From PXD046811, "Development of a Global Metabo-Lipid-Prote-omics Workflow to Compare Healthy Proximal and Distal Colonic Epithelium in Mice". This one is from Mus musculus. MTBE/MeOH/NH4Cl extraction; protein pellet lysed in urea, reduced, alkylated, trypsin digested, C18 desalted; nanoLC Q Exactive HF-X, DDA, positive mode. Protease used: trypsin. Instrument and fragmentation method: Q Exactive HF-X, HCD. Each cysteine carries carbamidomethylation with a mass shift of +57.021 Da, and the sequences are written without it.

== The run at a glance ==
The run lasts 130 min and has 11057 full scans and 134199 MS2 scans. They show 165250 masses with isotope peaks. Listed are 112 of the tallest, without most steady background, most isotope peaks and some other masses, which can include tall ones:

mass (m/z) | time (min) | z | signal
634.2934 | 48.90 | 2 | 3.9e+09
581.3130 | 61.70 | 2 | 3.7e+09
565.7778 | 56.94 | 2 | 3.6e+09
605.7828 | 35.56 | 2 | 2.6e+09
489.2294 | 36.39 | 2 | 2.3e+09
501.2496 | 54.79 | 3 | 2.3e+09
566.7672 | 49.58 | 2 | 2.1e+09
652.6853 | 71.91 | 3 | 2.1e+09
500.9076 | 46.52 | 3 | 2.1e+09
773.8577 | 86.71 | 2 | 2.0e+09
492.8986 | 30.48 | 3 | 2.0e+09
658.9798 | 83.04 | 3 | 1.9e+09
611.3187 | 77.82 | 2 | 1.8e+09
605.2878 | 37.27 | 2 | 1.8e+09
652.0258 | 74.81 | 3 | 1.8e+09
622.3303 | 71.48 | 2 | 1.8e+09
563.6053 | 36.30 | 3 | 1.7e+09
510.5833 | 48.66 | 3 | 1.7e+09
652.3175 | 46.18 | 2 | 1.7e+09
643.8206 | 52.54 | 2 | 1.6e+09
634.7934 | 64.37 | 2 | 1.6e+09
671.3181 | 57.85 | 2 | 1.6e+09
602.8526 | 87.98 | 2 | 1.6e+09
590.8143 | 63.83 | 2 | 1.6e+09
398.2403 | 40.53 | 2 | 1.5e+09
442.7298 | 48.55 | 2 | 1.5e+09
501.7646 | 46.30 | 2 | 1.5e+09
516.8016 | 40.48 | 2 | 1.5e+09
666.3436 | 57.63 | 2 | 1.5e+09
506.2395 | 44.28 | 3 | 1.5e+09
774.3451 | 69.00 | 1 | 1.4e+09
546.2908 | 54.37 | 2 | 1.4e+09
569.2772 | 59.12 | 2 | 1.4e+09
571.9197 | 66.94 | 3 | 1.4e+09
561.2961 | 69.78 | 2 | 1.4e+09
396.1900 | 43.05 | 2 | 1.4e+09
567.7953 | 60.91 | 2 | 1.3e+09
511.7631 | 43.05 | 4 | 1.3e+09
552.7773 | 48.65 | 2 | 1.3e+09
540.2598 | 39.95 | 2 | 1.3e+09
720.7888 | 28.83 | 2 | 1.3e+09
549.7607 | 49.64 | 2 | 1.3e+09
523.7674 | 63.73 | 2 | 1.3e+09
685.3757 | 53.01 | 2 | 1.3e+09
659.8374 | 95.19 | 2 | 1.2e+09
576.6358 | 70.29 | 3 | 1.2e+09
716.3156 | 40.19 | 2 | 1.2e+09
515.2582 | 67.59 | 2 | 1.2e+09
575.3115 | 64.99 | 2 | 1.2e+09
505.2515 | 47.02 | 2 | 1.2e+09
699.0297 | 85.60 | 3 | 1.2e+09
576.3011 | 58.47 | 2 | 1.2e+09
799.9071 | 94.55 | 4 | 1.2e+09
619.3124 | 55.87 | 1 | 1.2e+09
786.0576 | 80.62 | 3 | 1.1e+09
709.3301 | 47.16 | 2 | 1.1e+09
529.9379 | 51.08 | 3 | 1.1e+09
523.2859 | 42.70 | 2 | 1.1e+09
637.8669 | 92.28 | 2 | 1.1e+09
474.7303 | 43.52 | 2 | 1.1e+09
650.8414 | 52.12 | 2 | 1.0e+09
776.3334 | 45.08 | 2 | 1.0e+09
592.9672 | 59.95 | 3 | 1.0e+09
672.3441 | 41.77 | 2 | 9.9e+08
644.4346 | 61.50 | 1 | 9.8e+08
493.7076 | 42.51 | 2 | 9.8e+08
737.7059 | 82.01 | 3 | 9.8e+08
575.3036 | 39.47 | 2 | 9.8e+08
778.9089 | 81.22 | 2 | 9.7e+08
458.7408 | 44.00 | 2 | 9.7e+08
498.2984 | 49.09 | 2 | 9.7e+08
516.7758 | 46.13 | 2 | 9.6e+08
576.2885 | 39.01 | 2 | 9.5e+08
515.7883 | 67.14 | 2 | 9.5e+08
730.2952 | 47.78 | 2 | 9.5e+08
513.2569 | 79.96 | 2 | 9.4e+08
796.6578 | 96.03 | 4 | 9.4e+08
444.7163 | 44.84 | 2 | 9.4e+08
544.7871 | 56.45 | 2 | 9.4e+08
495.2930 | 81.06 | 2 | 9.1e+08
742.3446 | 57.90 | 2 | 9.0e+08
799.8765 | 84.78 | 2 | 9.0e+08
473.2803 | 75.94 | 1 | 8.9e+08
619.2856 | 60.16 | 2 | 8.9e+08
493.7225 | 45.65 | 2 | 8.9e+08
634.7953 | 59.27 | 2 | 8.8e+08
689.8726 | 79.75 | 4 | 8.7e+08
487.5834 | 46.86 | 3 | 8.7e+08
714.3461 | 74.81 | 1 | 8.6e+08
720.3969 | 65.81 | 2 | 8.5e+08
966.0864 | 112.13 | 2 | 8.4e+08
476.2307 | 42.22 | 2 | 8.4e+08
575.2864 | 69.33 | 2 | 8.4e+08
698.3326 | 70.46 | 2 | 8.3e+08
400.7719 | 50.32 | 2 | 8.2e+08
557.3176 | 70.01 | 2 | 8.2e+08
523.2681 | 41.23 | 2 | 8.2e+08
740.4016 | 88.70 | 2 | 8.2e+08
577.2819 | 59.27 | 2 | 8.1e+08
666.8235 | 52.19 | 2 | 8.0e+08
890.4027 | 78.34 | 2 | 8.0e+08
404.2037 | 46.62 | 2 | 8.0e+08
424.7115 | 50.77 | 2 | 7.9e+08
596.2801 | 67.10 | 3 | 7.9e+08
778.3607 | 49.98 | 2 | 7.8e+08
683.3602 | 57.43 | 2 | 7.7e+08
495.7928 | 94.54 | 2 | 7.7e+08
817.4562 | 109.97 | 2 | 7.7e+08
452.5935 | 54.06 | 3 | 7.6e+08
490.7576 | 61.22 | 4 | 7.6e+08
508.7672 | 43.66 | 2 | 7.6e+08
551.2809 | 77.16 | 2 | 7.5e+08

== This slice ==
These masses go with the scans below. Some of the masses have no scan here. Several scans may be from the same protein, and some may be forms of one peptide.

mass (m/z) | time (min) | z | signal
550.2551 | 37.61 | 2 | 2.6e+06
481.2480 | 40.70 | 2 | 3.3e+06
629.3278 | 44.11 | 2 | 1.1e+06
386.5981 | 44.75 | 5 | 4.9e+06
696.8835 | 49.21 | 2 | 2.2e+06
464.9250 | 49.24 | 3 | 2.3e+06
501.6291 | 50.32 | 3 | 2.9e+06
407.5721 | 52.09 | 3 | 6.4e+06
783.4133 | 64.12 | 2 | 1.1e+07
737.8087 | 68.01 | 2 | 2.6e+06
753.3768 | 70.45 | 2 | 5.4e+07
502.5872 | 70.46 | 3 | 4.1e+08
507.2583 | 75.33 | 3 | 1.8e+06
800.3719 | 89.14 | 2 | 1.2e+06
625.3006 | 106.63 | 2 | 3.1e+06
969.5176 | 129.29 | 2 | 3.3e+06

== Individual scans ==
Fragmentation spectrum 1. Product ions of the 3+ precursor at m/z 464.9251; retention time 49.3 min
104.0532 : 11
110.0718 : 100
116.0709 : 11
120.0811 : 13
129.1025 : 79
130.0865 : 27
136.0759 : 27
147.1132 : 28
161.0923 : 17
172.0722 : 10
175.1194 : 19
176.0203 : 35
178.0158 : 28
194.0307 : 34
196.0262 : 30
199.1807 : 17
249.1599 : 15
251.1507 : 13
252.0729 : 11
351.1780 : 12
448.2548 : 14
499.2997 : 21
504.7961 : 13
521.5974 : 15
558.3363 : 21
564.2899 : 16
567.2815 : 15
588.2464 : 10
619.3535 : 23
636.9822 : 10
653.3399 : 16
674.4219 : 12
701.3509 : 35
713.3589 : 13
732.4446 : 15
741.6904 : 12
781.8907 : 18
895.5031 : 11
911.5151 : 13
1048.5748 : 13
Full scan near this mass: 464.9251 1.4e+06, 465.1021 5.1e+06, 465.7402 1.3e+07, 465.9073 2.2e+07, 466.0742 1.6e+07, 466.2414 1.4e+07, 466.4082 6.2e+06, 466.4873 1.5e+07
Match: GNNVLYISTQKR
Confidence: almost certain, 99%
Could also be: none close
Marked peaks:
104.0532 : 11 <?>
110.0718 : 100 <?>
116.0709 : 11 <?>
120.0811 : 13 <?>
129.1025 : 79 <?>
130.0865 : 27 <?>
136.0759 : 27 <immonium Y>
147.1132 : 28 <?>
161.0923 : 17 <?>
172.0722 : 10 <b_2>
175.1194 : 19 <y_1>
176.0203 : 35 <?>
178.0158 : 28 <?>
194.0307 : 34 <?>
196.0262 : 30 <?>
199.1807 : 17 <?>
249.1599 : 15 <?>
251.1507 : 13 <?>
252.0729 : 11 <?>
351.1780 : 12 <?>
448.2548 : 14 <y_7 2+>
499.2997 : 21 <?>
504.7961 : 13 <y_8 2+>
521.5974 : 15 <?>
558.3363 : 21 <?>
564.2899 : 16 <?>
567.2815 : 15 <?>
588.2464 : 10 <?>
619.3535 : 23 <y_5>
636.9822 : 10 <?>
653.3399 : 16 <?>
674.4219 : 12 <?>
701.3509 : 35 <?>
713.3589 : 13 <?>
732.4446 : 15 <y_6>
741.6904 : 12 <?>
781.8907 : 18 <?>
895.5031 : 11 <y_7>
911.5151 : 13 <?>
1048.5748 : 13 <?>

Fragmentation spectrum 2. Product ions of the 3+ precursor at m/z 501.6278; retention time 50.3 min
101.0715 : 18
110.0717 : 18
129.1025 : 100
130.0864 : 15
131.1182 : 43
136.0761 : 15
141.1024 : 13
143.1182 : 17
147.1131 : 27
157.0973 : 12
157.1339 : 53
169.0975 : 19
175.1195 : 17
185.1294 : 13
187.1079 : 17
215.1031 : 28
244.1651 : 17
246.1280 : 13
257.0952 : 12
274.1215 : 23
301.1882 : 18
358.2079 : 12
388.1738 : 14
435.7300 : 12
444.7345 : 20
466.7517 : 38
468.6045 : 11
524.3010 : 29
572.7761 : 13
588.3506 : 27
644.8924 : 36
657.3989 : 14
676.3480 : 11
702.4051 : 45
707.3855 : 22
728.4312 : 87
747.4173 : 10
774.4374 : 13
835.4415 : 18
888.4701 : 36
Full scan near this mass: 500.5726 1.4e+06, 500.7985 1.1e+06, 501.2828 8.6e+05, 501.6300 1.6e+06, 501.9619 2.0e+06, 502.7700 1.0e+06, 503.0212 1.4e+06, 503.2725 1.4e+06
Match: VDLKGPHVDLKGPK
Confidence: almost certain, 99%
Could also be: none close
Marked peaks:
101.0715 : 18 <?>
110.0717 : 18 <immonium H>
129.1025 : 100 <y_1-H2O>
130.0864 : 15 <y_1-NH3>
131.1182 : 43 <?>
136.0761 : 15 <?>
141.1024 : 13 <?>
143.1182 : 17 <?>
147.1131 : 27 <y_1>
157.0973 : 12 <?>
157.1339 : 53 <?>
169.0975 : 19 <?>
175.1195 : 17 <?>
185.1294 : 13 <?>
187.1079 : 17 <a_2>
215.1031 : 28 <b_2>
244.1651 : 17 <y_2>
246.1280 : 13 <?>
257.0952 : 12 <?>
274.1215 : 23 <?>
301.1882 : 18 <y_3>
358.2079 : 12 <?>
388.1738 : 14 <?>
435.7300 : 12 <?>
444.7345 : 20 <?>
466.7517 : 38 <?>
468.6045 : 11 <y_13 3+>
524.3010 : 29 <y_10 2+>
572.7761 : 13 <?>
588.3506 : 27 <y_11 2+>
644.8924 : 36 <y_12 2+>
657.3989 : 14 <y_6>
676.3480 : 11 <?>
702.4051 : 45 <y_13 2+>
707.3855 : 22 <?>
728.4312 : 87 <?>
747.4173 : 10 <b_7>
774.4374 : 13 <?>
835.4415 : 18 <?>
888.4701 : 36 <?>

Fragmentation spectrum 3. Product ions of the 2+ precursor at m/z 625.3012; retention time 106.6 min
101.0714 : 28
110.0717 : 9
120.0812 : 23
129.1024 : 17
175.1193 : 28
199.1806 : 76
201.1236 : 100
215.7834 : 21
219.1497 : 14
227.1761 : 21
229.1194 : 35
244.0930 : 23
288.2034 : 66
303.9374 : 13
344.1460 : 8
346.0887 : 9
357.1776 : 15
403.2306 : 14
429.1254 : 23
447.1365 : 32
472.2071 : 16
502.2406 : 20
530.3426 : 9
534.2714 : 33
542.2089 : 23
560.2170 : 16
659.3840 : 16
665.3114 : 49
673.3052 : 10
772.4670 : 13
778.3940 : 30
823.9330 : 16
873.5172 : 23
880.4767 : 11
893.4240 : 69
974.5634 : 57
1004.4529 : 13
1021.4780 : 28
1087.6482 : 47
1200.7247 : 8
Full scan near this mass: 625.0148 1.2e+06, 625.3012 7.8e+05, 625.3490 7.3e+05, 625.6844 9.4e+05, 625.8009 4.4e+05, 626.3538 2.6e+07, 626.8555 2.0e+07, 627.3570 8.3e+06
Match: DLQDLMMDLR
Confidence: almost certain, 99%
Could also be: none close
Marked peaks:
101.0714 : 28 <immonium Q>
110.0717 : 9 <?>
120.0812 : 23 <?>
129.1024 : 17 <?>
175.1193 : 28 <y_1>
199.1806 : 76 <?>
201.1236 : 100 <a_2>
215.7834 : 21 <?>
219.1497 : 14 <?>
227.1761 : 21 <?>
229.1194 : 35 <b_2>
244.0930 : 23 <QD internal>
288.2034 : 66 <y_2>
303.9374 : 13 <?>
344.1460 : 8 <?>
346.0887 : 9 <?>
357.1776 : 15 <b_3>
403.2306 : 14 <y_3>
429.1254 : 23 <?>
447.1365 : 32 <?>
472.2071 : 16 <b_4>
502.2406 : 20 <y_8-H2O 2+>
530.3426 : 9 <?>
534.2714 : 33 <y_4>
542.2089 : 23 <?>
560.2170 : 16 <?>
659.3840 : 16 <?>
665.3114 : 49 <y_5>
673.3052 : 10 <?>
772.4670 : 13 <?>
778.3940 : 30 <y_6>
823.9330 : 16 <?>
873.5172 : 23 <?>
880.4767 : 11 <?>
893.4240 : 69 <y_7>
974.5634 : 57 <?>
1004.4529 : 13 <y_8-NH3>
1021.4780 : 28 <y_8>
1087.6482 : 47 <?>
1200.7247 : 8 <?>
Probable co-eluting peptide: ILDDDTIITTLENLKR, charge 3, m/z 625.02; its peaks: b_2 227.1761, y_4 530.3426, y_5 659.3840, b_6 673.3052, y_6 772.4670, y_7 873.5172, y_8 974.5634, y_9 1087.6482

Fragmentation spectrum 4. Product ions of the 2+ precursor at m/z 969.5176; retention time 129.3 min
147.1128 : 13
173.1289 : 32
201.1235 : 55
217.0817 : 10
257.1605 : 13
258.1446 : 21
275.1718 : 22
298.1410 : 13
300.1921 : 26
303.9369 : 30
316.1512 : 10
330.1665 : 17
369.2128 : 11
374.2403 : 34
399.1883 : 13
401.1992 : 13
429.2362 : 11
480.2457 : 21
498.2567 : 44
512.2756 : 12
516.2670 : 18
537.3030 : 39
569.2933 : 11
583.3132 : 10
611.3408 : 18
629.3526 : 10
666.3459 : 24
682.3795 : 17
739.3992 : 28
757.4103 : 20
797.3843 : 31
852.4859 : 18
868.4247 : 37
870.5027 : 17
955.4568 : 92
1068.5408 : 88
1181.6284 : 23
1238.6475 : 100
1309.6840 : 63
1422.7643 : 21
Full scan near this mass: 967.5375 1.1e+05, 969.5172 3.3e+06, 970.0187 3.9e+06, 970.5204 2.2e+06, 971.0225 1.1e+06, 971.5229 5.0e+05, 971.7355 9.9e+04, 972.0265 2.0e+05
Match: SIVSELAGLLSAMEYVQK
Confidence: almost certain, 99%
Could also be: none close
Marked peaks:
147.1128 : 13 <y_1>
173.1289 : 32 <a_2>
201.1235 : 55 <b_2>
217.0817 : 10 <SE internal>
257.1605 : 13 <y_2-H2O>
258.1446 : 21 <y_2-NH3>
275.1718 : 22 <y_2>
298.1410 : 13 <VSE-H2O internal>
300.1921 : 26 <b_3>
303.9369 : 30 <?>
316.1512 : 10 <VSE internal>
330.1665 : 17 <SEL internal>
369.2128 : 11 <b_4-H2O>
374.2403 : 34 <y_3>
399.1883 : 13 <?>
401.1992 : 13 <?>
429.2362 : 11 <IVSE internal>
480.2457 : 21 <?>
498.2567 : 44 <b_5-H2O>
512.2756 : 12 <?>
516.2670 : 18 <b_5>
537.3030 : 39 <y_4>
569.2933 : 11 <?>
583.3132 : 10 <?>
611.3408 : 18 <b_6-H2O>
629.3526 : 10 <b_6>
666.3459 : 24 <y_5>
682.3795 : 17 <b_7-H2O>
739.3992 : 28 <b_8-H2O>
757.4103 : 20 <b_8>
797.3843 : 31 <y_6>
852.4859 : 18 <b_9-H2O>
868.4247 : 37 <y_7>
870.5027 : 17 <?>
955.4568 : 92 <y_8>
1068.5408 : 88 <y_9>
1181.6284 : 23 <y_10>
1238.6475 : 100 <y_11>
1309.6840 : 63 <y_12>
1422.7643 : 21 <y_13>

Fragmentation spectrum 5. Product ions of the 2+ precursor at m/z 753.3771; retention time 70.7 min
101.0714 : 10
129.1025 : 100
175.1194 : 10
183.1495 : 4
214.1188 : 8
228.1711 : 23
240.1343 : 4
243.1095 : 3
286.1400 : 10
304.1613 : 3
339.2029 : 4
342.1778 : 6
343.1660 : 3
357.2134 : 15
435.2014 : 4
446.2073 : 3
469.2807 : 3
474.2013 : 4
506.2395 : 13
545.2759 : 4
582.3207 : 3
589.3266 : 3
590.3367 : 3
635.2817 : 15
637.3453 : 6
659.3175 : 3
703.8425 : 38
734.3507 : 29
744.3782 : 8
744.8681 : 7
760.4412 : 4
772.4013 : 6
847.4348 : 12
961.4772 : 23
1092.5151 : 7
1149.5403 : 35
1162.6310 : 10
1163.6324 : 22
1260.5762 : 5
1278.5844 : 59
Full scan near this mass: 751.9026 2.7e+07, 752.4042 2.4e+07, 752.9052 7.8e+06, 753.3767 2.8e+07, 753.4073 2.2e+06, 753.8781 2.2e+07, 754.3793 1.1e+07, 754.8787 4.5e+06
Match: VKEGMNIVEAMER
Confidence: almost certain, 99%
Could also be: none close
Marked peaks:
101.0714 : 10 <?>
129.1025 : 100 <?>
175.1194 : 10 <y_1>
183.1495 : 4 <?>
214.1188 : 8 <?>
228.1711 : 23 <b_2>
240.1343 : 4 <?>
243.1095 : 3 <?>
286.1400 : 10 <?>
304.1613 : 3 <y_2>
339.2029 : 4 <b_3-H2O>
342.1778 : 6 <?>
343.1660 : 3 <?>
357.2134 : 15 <b_3>
435.2014 : 4 <y_3>
446.2073 : 3 <KEGM internal>
469.2807 : 3 <?>
474.2013 : 4 <?>
506.2395 : 13 <y_4>
545.2759 : 4 <b_5>
582.3207 : 3 <?>
589.3266 : 3 <?>
590.3367 : 3 <?>
635.2817 : 15 <y_5>
637.3453 : 6 <?>
659.3175 : 3 <b_6>
703.8425 : 38 <y_12 2+>
734.3507 : 29 <y_6>
744.3782 : 8 <p-H2O 2+>
744.8681 : 7 <p-NH3 2+>
760.4412 : 4 <?>
772.4013 : 6 <b_7>
847.4348 : 12 <y_7>
961.4772 : 23 <y_8>
1092.5151 : 7 <y_9>
1149.5403 : 35 <y_10>
1162.6310 : 10 <?>
1163.6324 : 22 <?>
1260.5762 : 5 <y_11-H2O>
1278.5844 : 59 <y_11>

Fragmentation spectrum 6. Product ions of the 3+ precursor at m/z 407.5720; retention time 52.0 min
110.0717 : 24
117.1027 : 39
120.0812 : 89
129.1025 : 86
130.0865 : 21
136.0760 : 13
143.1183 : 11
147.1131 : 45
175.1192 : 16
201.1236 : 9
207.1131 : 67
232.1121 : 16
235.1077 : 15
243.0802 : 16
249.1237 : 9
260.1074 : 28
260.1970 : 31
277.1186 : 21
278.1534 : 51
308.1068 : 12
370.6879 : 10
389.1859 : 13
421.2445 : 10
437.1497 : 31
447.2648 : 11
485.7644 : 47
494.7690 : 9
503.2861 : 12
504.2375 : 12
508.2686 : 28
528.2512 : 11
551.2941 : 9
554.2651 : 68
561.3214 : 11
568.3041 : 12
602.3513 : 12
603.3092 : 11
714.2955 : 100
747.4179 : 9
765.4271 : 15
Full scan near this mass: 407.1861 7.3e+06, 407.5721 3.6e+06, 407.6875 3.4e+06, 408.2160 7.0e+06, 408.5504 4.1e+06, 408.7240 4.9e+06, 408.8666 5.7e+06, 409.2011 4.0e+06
Relative to scan 2, this peptide measures about 282.17 Da lighter. Shared peaks include that scan's b_7 and y_1. Shifted by that mass, divided by the ion's charge: scan 2's y_11 2+ to 447.2648 (y_8 2+ here), y_13 2+ to 561.3214 (y_10 2+ here).
Match: VDLKGPHVDLK
Confidence: almost certain, 99%
Could also be: none close
Marked peaks:
110.0717 : 24 <immonium H>
117.1027 : 39 <?>
120.0812 : 89 <?>
129.1025 : 86 <y_1-H2O>
130.0865 : 21 <y_1-NH3>
136.0760 : 13 <?>
143.1183 : 11 <?>
147.1131 : 45 <y_1>
175.1192 : 16 <?>
201.1236 : 9 <?>
207.1131 : 67 <?>
232.1121 : 16 <?>
235.1077 : 15 <?>
243.0802 : 16 <?>
249.1237 : 9 <?>
260.1074 : 28 <?>
260.1970 : 31 <y_2>
277.1186 : 21 <?>
278.1534 : 51 <?>
308.1068 : 12 <?>
370.6879 : 10 <?>
389.1859 : 13 <?>
421.2445 : 10 <?>
437.1497 : 31 <?>
447.2648 : 11 <y_8 2+>
485.7644 : 47 <?>
494.7690 : 9 <?>
503.2861 : 12 <?>
504.2375 : 12 <?>
508.2686 : 28 <?>
528.2512 : 11 <?>
551.2941 : 9 <?>
554.2651 : 68 <?>
561.3214 : 11 <y_10 2+>
568.3041 : 12 <?>
602.3513 : 12 <?>
603.3092 : 11 <?>
714.2955 : 100 <?>
747.4179 : 9 <b_7>
765.4271 : 15 <y_7>

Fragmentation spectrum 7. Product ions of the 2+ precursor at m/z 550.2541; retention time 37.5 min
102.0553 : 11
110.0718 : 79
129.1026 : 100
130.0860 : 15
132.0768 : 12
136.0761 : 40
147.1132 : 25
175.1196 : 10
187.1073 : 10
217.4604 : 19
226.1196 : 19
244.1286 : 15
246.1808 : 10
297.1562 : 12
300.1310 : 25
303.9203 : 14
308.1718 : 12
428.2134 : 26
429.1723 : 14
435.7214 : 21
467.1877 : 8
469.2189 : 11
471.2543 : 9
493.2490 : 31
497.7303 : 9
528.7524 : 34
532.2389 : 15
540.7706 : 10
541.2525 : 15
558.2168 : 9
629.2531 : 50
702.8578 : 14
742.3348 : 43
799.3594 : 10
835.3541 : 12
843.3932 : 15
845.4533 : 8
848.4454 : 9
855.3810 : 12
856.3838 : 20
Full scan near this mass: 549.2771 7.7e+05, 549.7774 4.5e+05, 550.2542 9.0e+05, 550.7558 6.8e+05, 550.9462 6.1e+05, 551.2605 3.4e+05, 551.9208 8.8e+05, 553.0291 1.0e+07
Match: no peptide assigned

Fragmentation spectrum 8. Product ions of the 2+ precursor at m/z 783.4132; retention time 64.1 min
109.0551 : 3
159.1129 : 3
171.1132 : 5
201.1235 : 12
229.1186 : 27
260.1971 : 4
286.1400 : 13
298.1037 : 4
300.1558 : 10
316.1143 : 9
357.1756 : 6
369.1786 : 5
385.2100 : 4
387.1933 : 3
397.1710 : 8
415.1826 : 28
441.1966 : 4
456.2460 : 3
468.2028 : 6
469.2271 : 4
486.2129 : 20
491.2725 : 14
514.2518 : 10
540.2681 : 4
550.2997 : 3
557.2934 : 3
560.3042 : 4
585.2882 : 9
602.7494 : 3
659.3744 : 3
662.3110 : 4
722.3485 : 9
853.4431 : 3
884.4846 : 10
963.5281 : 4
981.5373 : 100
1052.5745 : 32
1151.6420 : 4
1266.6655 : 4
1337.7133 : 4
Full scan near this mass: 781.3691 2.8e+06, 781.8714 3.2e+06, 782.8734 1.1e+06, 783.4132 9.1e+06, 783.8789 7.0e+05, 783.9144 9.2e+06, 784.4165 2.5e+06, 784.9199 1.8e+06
Match: VEADVAPPQVQGDLK
Confidence: almost certain, 99%
Could also be: none close
Marked peaks:
109.0551 : 3 <?>
159.1129 : 3 <?>
171.1132 : 5 <VA internal>
201.1235 : 12 <a_2>
229.1186 : 27 <b_2>
260.1971 : 4 <y_2>
286.1400 : 13 <ADV internal>
298.1037 : 4 <EAD-H2O internal>
300.1558 : 10 <b_3>
316.1143 : 9 <EAD internal>
357.1756 : 6 <ADVA internal>
369.1786 : 5 <?>
385.2100 : 4 <y_7-H2O 2+>
387.1933 : 3 <?>
397.1710 : 8 <b_4-H2O>
415.1826 : 28 <b_4>
441.1966 : 4 <?>
456.2460 : 3 <?>
468.2028 : 6 <?>
469.2271 : 4 <?>
486.2129 : 20 <?>
491.2725 : 14 <y_9 2+>
514.2518 : 10 <b_5>
540.2681 : 4 <?>
550.2997 : 3 <PPQVQ internal>
557.2934 : 3 <a_6>
560.3042 : 4 <y_5>
585.2882 : 9 <b_6>
602.7494 : 3 <?>
659.3744 : 3 <y_6>
662.3110 : 4 <?>
722.3485 : 9 <?>
853.4431 : 3 <?>
884.4846 : 10 <y_8>
963.5281 : 4 <y_9-H2O>
981.5373 : 100 <y_9>
1052.5745 : 32 <y_10>
1151.6420 : 4 <y_11>
1266.6655 : 4 <y_12>
1337.7133 : 4 <y_13>

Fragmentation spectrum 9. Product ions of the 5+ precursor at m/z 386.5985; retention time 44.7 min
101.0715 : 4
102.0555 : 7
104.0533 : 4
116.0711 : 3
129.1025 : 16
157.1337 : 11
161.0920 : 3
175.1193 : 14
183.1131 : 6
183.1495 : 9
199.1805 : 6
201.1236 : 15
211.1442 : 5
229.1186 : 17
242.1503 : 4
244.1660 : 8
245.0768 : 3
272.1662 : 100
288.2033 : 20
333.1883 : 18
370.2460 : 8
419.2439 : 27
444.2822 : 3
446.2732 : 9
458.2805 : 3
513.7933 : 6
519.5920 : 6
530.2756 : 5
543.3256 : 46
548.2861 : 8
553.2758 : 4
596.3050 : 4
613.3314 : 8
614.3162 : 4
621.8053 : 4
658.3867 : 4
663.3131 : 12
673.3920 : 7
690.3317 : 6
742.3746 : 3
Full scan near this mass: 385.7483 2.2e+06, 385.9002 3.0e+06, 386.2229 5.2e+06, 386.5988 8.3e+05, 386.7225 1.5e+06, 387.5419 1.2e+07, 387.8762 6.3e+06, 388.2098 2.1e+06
Match: ALSTGEKGFGYKGSSFHR
Confidence: highly likely, 90%
Could also be: none close
Marked peaks:
101.0715 : 4 <?>
102.0555 : 7 <immonium E>
104.0533 : 4 <?>
116.0711 : 3 <?>
129.1025 : 16 <?>
157.1337 : 11 <a_2>
161.0920 : 3 <?>
175.1193 : 14 <y_1>
183.1131 : 6 <?>
183.1495 : 9 <?>
199.1805 : 6 <?>
201.1236 : 15 <?>
211.1442 : 5 <?>
229.1186 : 17 <?>
242.1503 : 4 <?>
244.1660 : 8 <a_3>
245.0768 : 3 <?>
272.1662 : 100 <?>
288.2033 : 20 <?>
333.1883 : 18 <?>
370.2460 : 8 <?>
419.2439 : 27 <?>
444.2822 : 3 <?>
446.2732 : 9 <?>
458.2805 : 3 <?>
513.7933 : 6 <?>
519.5920 : 6 <y_14 3+>
530.2756 : 5 <?>
543.3256 : 46 <?>
548.2861 : 8 <?>
553.2758 : 4 <y_15 3+>
596.3050 : 4 <?>
613.3314 : 8 <?>
614.3162 : 4 <?>
621.8053 : 4 <y_11 2+>
658.3867 : 4 <?>
663.3131 : 12 <?>
673.3920 : 7 <?>
690.3317 : 6 <y_6>
742.3746 : 3 <?>
Probable co-eluting peptide: KQLQDEMLR, charge 3, m/z 387.54; its peaks: y_2 288.2033, b_3 370.2460, y_3 419.2439, y_4 548.2861, b_5 613.3314, y_5 663.3131, b_6 742.3746

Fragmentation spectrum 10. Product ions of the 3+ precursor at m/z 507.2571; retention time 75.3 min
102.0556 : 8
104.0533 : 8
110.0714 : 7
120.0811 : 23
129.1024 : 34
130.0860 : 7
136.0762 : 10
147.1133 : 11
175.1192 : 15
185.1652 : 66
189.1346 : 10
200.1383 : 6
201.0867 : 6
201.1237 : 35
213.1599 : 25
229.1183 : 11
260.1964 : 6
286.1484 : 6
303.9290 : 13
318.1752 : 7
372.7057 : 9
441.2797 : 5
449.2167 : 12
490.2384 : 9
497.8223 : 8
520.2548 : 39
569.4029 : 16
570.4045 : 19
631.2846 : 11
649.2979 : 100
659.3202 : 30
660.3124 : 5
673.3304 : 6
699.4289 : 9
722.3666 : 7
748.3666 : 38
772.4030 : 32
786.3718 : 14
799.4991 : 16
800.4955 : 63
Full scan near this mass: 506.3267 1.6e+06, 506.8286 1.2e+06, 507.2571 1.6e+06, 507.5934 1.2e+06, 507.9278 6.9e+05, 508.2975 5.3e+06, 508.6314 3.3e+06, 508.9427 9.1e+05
Against scan 5, this peptide measures about 14.01 Da heavier. The peaks in common include scan 5's b_6, b_7 and y_1. Moved by the same mass: scan 5's y_2 to 318.1752, y_3 to 449.2167, y_4 to 520.2548, y_5 to 649.2979, y_6 to 748.3666.
Match: VKEGMNIVEAME(+14.02)R
Confidence: highly likely, 85%
Could also be: VKEGMNIVEAMER(+14.02) (less likely, 5%)
Marked peaks for the first candidate:
102.0556 : 8 <immonium E>
104.0533 : 8 <immonium M>
110.0714 : 7 <?>
120.0811 : 23 <?>
129.1024 : 34 <?>
130.0860 : 7 <?>
136.0762 : 10 <?>
147.1133 : 11 <?>
175.1192 : 15 <y_1>
185.1652 : 66 <?>
189.1346 : 10 <?>
200.1383 : 6 <?>
201.0867 : 6 <?>
201.1237 : 35 <?>
213.1599 : 25 <?>
229.1183 : 11 <?>
260.1964 : 6 <?>
286.1484 : 6 <?>
303.9290 : 13 <?>
318.1752 : 7 <y_2>
372.7057 : 9 <?>
441.2797 : 5 <?>
449.2167 : 12 <y_3>
490.2384 : 9 <?>
497.8223 : 8 <?>
520.2548 : 39 <y_4>
569.4029 : 16 <?>
570.4045 : 19 <?>
631.2846 : 11 <y_5-H2O>
649.2979 : 100 <y_5>
659.3202 : 30 <b_6>
660.3124 : 5 <?>
673.3304 : 6 <b_12 2+>
699.4289 : 9 <?>
722.3666 : 7 <?>
748.3666 : 38 <y_6>
772.4030 : 32 <b_7>
786.3718 : 14 <?>
799.4991 : 16 <?>
800.4955 : 63 <?>

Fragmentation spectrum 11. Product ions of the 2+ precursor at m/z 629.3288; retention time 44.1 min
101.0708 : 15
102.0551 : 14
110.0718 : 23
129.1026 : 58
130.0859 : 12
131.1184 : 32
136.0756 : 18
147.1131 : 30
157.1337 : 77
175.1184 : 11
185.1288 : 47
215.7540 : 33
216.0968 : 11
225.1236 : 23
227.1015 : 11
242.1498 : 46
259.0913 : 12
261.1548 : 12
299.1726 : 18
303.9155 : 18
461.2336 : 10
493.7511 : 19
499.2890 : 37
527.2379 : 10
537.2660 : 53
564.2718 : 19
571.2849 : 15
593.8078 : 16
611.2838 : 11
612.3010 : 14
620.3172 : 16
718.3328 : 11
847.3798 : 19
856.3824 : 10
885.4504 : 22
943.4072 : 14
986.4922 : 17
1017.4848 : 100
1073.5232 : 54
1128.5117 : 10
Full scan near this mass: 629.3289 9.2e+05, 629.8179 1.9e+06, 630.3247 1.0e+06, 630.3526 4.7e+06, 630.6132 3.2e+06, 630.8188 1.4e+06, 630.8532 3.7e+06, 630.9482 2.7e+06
Match: ALSTGEKGFGYK
Confidence: almost certain, 99%
Could also be: none close
Marked peaks:
101.0708 : 15 <?>
102.0551 : 14 <immonium E>
110.0718 : 23 <?>
129.1026 : 58 <y_1-H2O>
130.0859 : 12 <y_1-NH3>
131.1184 : 32 <?>
136.0756 : 18 <immonium Y>
147.1131 : 30 <y_1>
157.1337 : 77 <a_2>
175.1184 : 11 <?>
185.1288 : 47 <b_2>
215.7540 : 33 <?>
216.0968 : 11 <?>
225.1236 : 23 <?>
227.1015 : 11 <?>
242.1498 : 46 <?>
259.0913 : 12 <?>
261.1548 : 12 <?>
299.1726 : 18 <?>
303.9155 : 18 <?>
461.2336 : 10 <?>
493.7511 : 19 <y_9 2+>
499.2890 : 37 <?>
527.2379 : 10 <?>
537.2660 : 53 <y_10 2+>
564.2718 : 19 <?>
571.2849 : 15 <y_5>
593.8078 : 16 <y_11 2+>
611.2838 : 11 <?>
612.3010 : 14 <?>
620.3172 : 16 <p-H2O 2+>
718.3328 : 11 <?>
847.3798 : 19 <?>
856.3824 : 10 <?>
885.4504 : 22 <y_8>
943.4072 : 14 <?>
986.4922 : 17 <y_9>
1017.4848 : 100 <?>
1073.5232 : 54 <y_10>
1128.5117 : 10 <?>
Probable co-eluting peptide: LQGLEQEAENK, charge 2, m/z 629.82; its peaks: b_2 242.1498, y_2 261.1548, b_3 299.1726, y_4 461.2336, y_6 718.3328, y_7 847.3798, y_9 1017.4848

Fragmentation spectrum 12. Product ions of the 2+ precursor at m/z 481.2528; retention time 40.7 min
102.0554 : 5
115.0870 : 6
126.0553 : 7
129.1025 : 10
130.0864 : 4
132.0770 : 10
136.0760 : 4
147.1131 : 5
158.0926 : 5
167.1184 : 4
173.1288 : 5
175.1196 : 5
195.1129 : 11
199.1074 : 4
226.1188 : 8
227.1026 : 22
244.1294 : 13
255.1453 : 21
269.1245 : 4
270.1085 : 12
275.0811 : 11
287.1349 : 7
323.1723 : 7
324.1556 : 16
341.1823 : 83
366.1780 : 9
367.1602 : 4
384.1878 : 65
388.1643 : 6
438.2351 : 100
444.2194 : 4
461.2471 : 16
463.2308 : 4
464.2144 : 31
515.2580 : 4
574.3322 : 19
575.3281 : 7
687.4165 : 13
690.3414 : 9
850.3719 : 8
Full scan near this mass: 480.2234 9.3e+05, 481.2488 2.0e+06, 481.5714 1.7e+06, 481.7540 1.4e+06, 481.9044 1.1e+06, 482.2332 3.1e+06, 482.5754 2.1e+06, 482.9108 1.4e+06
Match: NCLISAQR
Confidence: highly likely, 90%
Could also be: none close
Marked peaks:
102.0554 : 5 <?>
115.0870 : 6 <?>
126.0553 : 7 <?>
129.1025 : 10 <?>
130.0864 : 4 <?>
132.0770 : 10 <?>
136.0760 : 4 <?>
147.1131 : 5 <?>
158.0926 : 5 <y_1-NH3>
167.1184 : 4 <?>
173.1288 : 5 <?>
175.1196 : 5 <y_1>
195.1129 : 11 <?>
199.1074 : 4 <?>
226.1188 : 8 <?>
227.1026 : 22 <?>
244.1294 : 13 <?>
255.1453 : 21 <?>
269.1245 : 4 <?>
270.1085 : 12 <?>
275.0811 : 11 <b_2>
287.1349 : 7 <?>
323.1723 : 7 <?>
324.1556 : 16 <?>
341.1823 : 83 <?>
366.1780 : 9 <?>
367.1602 : 4 <?>
384.1878 : 65 <?>
388.1643 : 6 <b_3>
438.2351 : 100 <?>
444.2194 : 4 <y_4-NH3>
461.2471 : 16 <y_4>
463.2308 : 4 <?>
464.2144 : 31 <?>
515.2580 : 4 <?>
574.3322 : 19 <y_5>
575.3281 : 7 <?>
687.4165 : 13 <y_6>
690.3414 : 9 <?>
850.3719 : 8 <?>

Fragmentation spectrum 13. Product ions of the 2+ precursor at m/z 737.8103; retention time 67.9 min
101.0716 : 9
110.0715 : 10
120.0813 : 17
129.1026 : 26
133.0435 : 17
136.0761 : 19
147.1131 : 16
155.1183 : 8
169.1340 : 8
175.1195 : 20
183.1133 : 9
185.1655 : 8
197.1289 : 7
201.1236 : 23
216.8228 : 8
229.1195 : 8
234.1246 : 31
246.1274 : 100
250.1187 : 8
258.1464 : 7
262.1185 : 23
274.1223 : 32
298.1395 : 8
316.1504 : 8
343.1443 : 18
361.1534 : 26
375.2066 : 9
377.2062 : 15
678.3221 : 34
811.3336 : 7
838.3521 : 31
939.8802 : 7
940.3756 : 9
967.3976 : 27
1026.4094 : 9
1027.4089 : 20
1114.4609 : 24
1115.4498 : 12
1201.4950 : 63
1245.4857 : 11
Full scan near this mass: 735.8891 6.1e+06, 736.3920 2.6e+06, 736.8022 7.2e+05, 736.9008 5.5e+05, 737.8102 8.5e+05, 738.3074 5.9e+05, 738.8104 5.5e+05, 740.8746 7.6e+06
Match: CLSFECPENYR
Confidence: almost certain, 99%
Could also be: none close
Marked peaks:
101.0716 : 9 <?>
110.0715 : 10 <?>
120.0813 : 17 <immonium F>
129.1026 : 26 <?>
133.0435 : 17 <a_1>
136.0761 : 19 <immonium Y>
147.1131 : 16 <?>
155.1183 : 8 <?>
169.1340 : 8 <?>
175.1195 : 20 <y_1>
183.1133 : 9 <LS-H2O internal>
185.1655 : 8 <?>
197.1289 : 7 <?>
201.1236 : 23 <LS internal>
216.8228 : 8 <?>
229.1195 : 8 <?>
234.1246 : 31 <?>
246.1274 : 100 <a_2>
250.1187 : 8 <?>
258.1464 : 7 <?>
262.1185 : 23 <?>
274.1223 : 32 <b_2>
298.1395 : 8 <?>
316.1504 : 8 <?>
343.1443 : 18 <b_3-H2O>
361.1534 : 26 <b_3>
375.2066 : 9 <?>
377.2062 : 15 <?>
678.3221 : 34 <y_5>
811.3336 : 7 <?>
838.3521 : 31 <y_6>
939.8802 : 7 <?>
940.3756 : 9 <?>
967.3976 : 27 <y_7>
1026.4094 : 9 <?>
1027.4089 : 20 <?>
1114.4609 : 24 <y_8>
1115.4498 : 12 <?>
1201.4950 : 63 <y_9>
1245.4857 : 11 <?>

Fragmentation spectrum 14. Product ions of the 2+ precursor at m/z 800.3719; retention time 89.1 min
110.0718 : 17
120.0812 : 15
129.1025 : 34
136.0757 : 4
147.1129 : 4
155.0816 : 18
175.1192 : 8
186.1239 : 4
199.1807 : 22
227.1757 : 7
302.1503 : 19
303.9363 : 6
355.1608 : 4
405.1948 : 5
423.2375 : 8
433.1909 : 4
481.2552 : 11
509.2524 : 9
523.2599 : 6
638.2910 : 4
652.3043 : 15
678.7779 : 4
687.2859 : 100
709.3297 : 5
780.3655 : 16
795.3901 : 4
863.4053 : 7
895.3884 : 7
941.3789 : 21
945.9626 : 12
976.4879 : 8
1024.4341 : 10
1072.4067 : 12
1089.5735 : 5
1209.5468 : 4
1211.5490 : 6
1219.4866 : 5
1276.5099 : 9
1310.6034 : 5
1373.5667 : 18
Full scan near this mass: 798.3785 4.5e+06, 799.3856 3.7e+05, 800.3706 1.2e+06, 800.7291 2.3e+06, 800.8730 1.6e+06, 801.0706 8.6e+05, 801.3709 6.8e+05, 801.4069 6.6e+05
Match: IIPGFMCQ(+0.98)GGDFTR
Confidence: almost certain, 99%
Could also be: none close
Marked peaks:
110.0718 : 17 <?>
120.0812 : 15 <immonium F>
129.1025 : 34 <?>
136.0757 : 4 <?>
147.1129 : 4 <?>
155.0816 : 18 <PG internal>
175.1192 : 8 <y_1>
186.1239 : 4 <?>
199.1807 : 22 <a_2>
227.1757 : 7 <b_2>
302.1503 : 19 <PGF internal>
303.9363 : 6 <?>
355.1608 : 4 <?>
405.1948 : 5 <?>
423.2375 : 8 <y_3>
433.1909 : 4 <PGFM internal>
481.2552 : 11 <?>
509.2524 : 9 <?>
523.2599 : 6 <?>
638.2910 : 4 <?>
652.3043 : 15 <y_6>
678.7779 : 4 <y_12-NH3 2+>
687.2859 : 100 <y_12 2+>
709.3297 : 5 <?>
780.3655 : 16 <?>
795.3901 : 4 <?>
863.4053 : 7 <?>
895.3884 : 7 <?>
941.3789 : 21 <y_8>
945.9626 : 12 <?>
976.4879 : 8 <?>
1024.4341 : 10 <?>
1072.4067 : 12 <?>
1089.5735 : 5 <?>
1209.5468 : 4 <?>
1211.5490 : 6 <?>
1219.4866 : 5 <y_10>
1276.5099 : 9 <y_11>
1310.6034 : 5 <?>
1373.5667 : 18 <y_12>

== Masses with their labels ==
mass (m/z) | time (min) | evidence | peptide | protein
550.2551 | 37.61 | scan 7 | unassigned | -
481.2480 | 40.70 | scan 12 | NCLISAQR | Ptk7
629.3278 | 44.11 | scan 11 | ALSTGEKGFGYK | Ppia
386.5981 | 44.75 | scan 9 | ALSTGEKGFGYKGSSFHR | Ppia
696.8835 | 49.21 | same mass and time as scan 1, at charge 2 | GNNVLYISTQKR | Lsm6
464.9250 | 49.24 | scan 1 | GNNVLYISTQKR | Lsm6
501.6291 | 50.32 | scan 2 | VDLKGPHVDLKGPK | Ahnak2
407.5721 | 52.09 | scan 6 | VDLKGPHVDLK | Ahnak2
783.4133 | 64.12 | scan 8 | VEADVAPPQVQGDLK | Ahnak2
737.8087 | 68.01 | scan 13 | CLSFECPENYR | Fbln1
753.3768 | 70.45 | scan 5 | VKEGMNIVEAMER | Ppia
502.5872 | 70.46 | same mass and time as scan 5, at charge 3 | VKEGMNIVEAMER | Ppia
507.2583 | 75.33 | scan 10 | VKEGMNIVEAME(+14.02)R (site uncertain) | Ppia
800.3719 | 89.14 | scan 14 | IIPGFMCQ(+0.98)GGDFTR | Ppia
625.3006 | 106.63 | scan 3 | DLQDLMMDLR | Ccdc51
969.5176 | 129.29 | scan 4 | SIVSELAGLLSAMEYVQK | Stat3

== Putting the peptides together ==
- Scans 2, 6 and 8: 3 peptides of AHNAK nucleoprotein 2 (Ahnak2, A0A7N9VR94). These scans cover residues 525-539 and 603-616 of its 3501 residues.
- Scans 5, 9, 10, 11 and 14: 4 peptides of Peptidyl-prolyl cis-trans isomerase A (Ppia, P17742). These scans cover residues 38-69 and 132-144 of its 164 residues.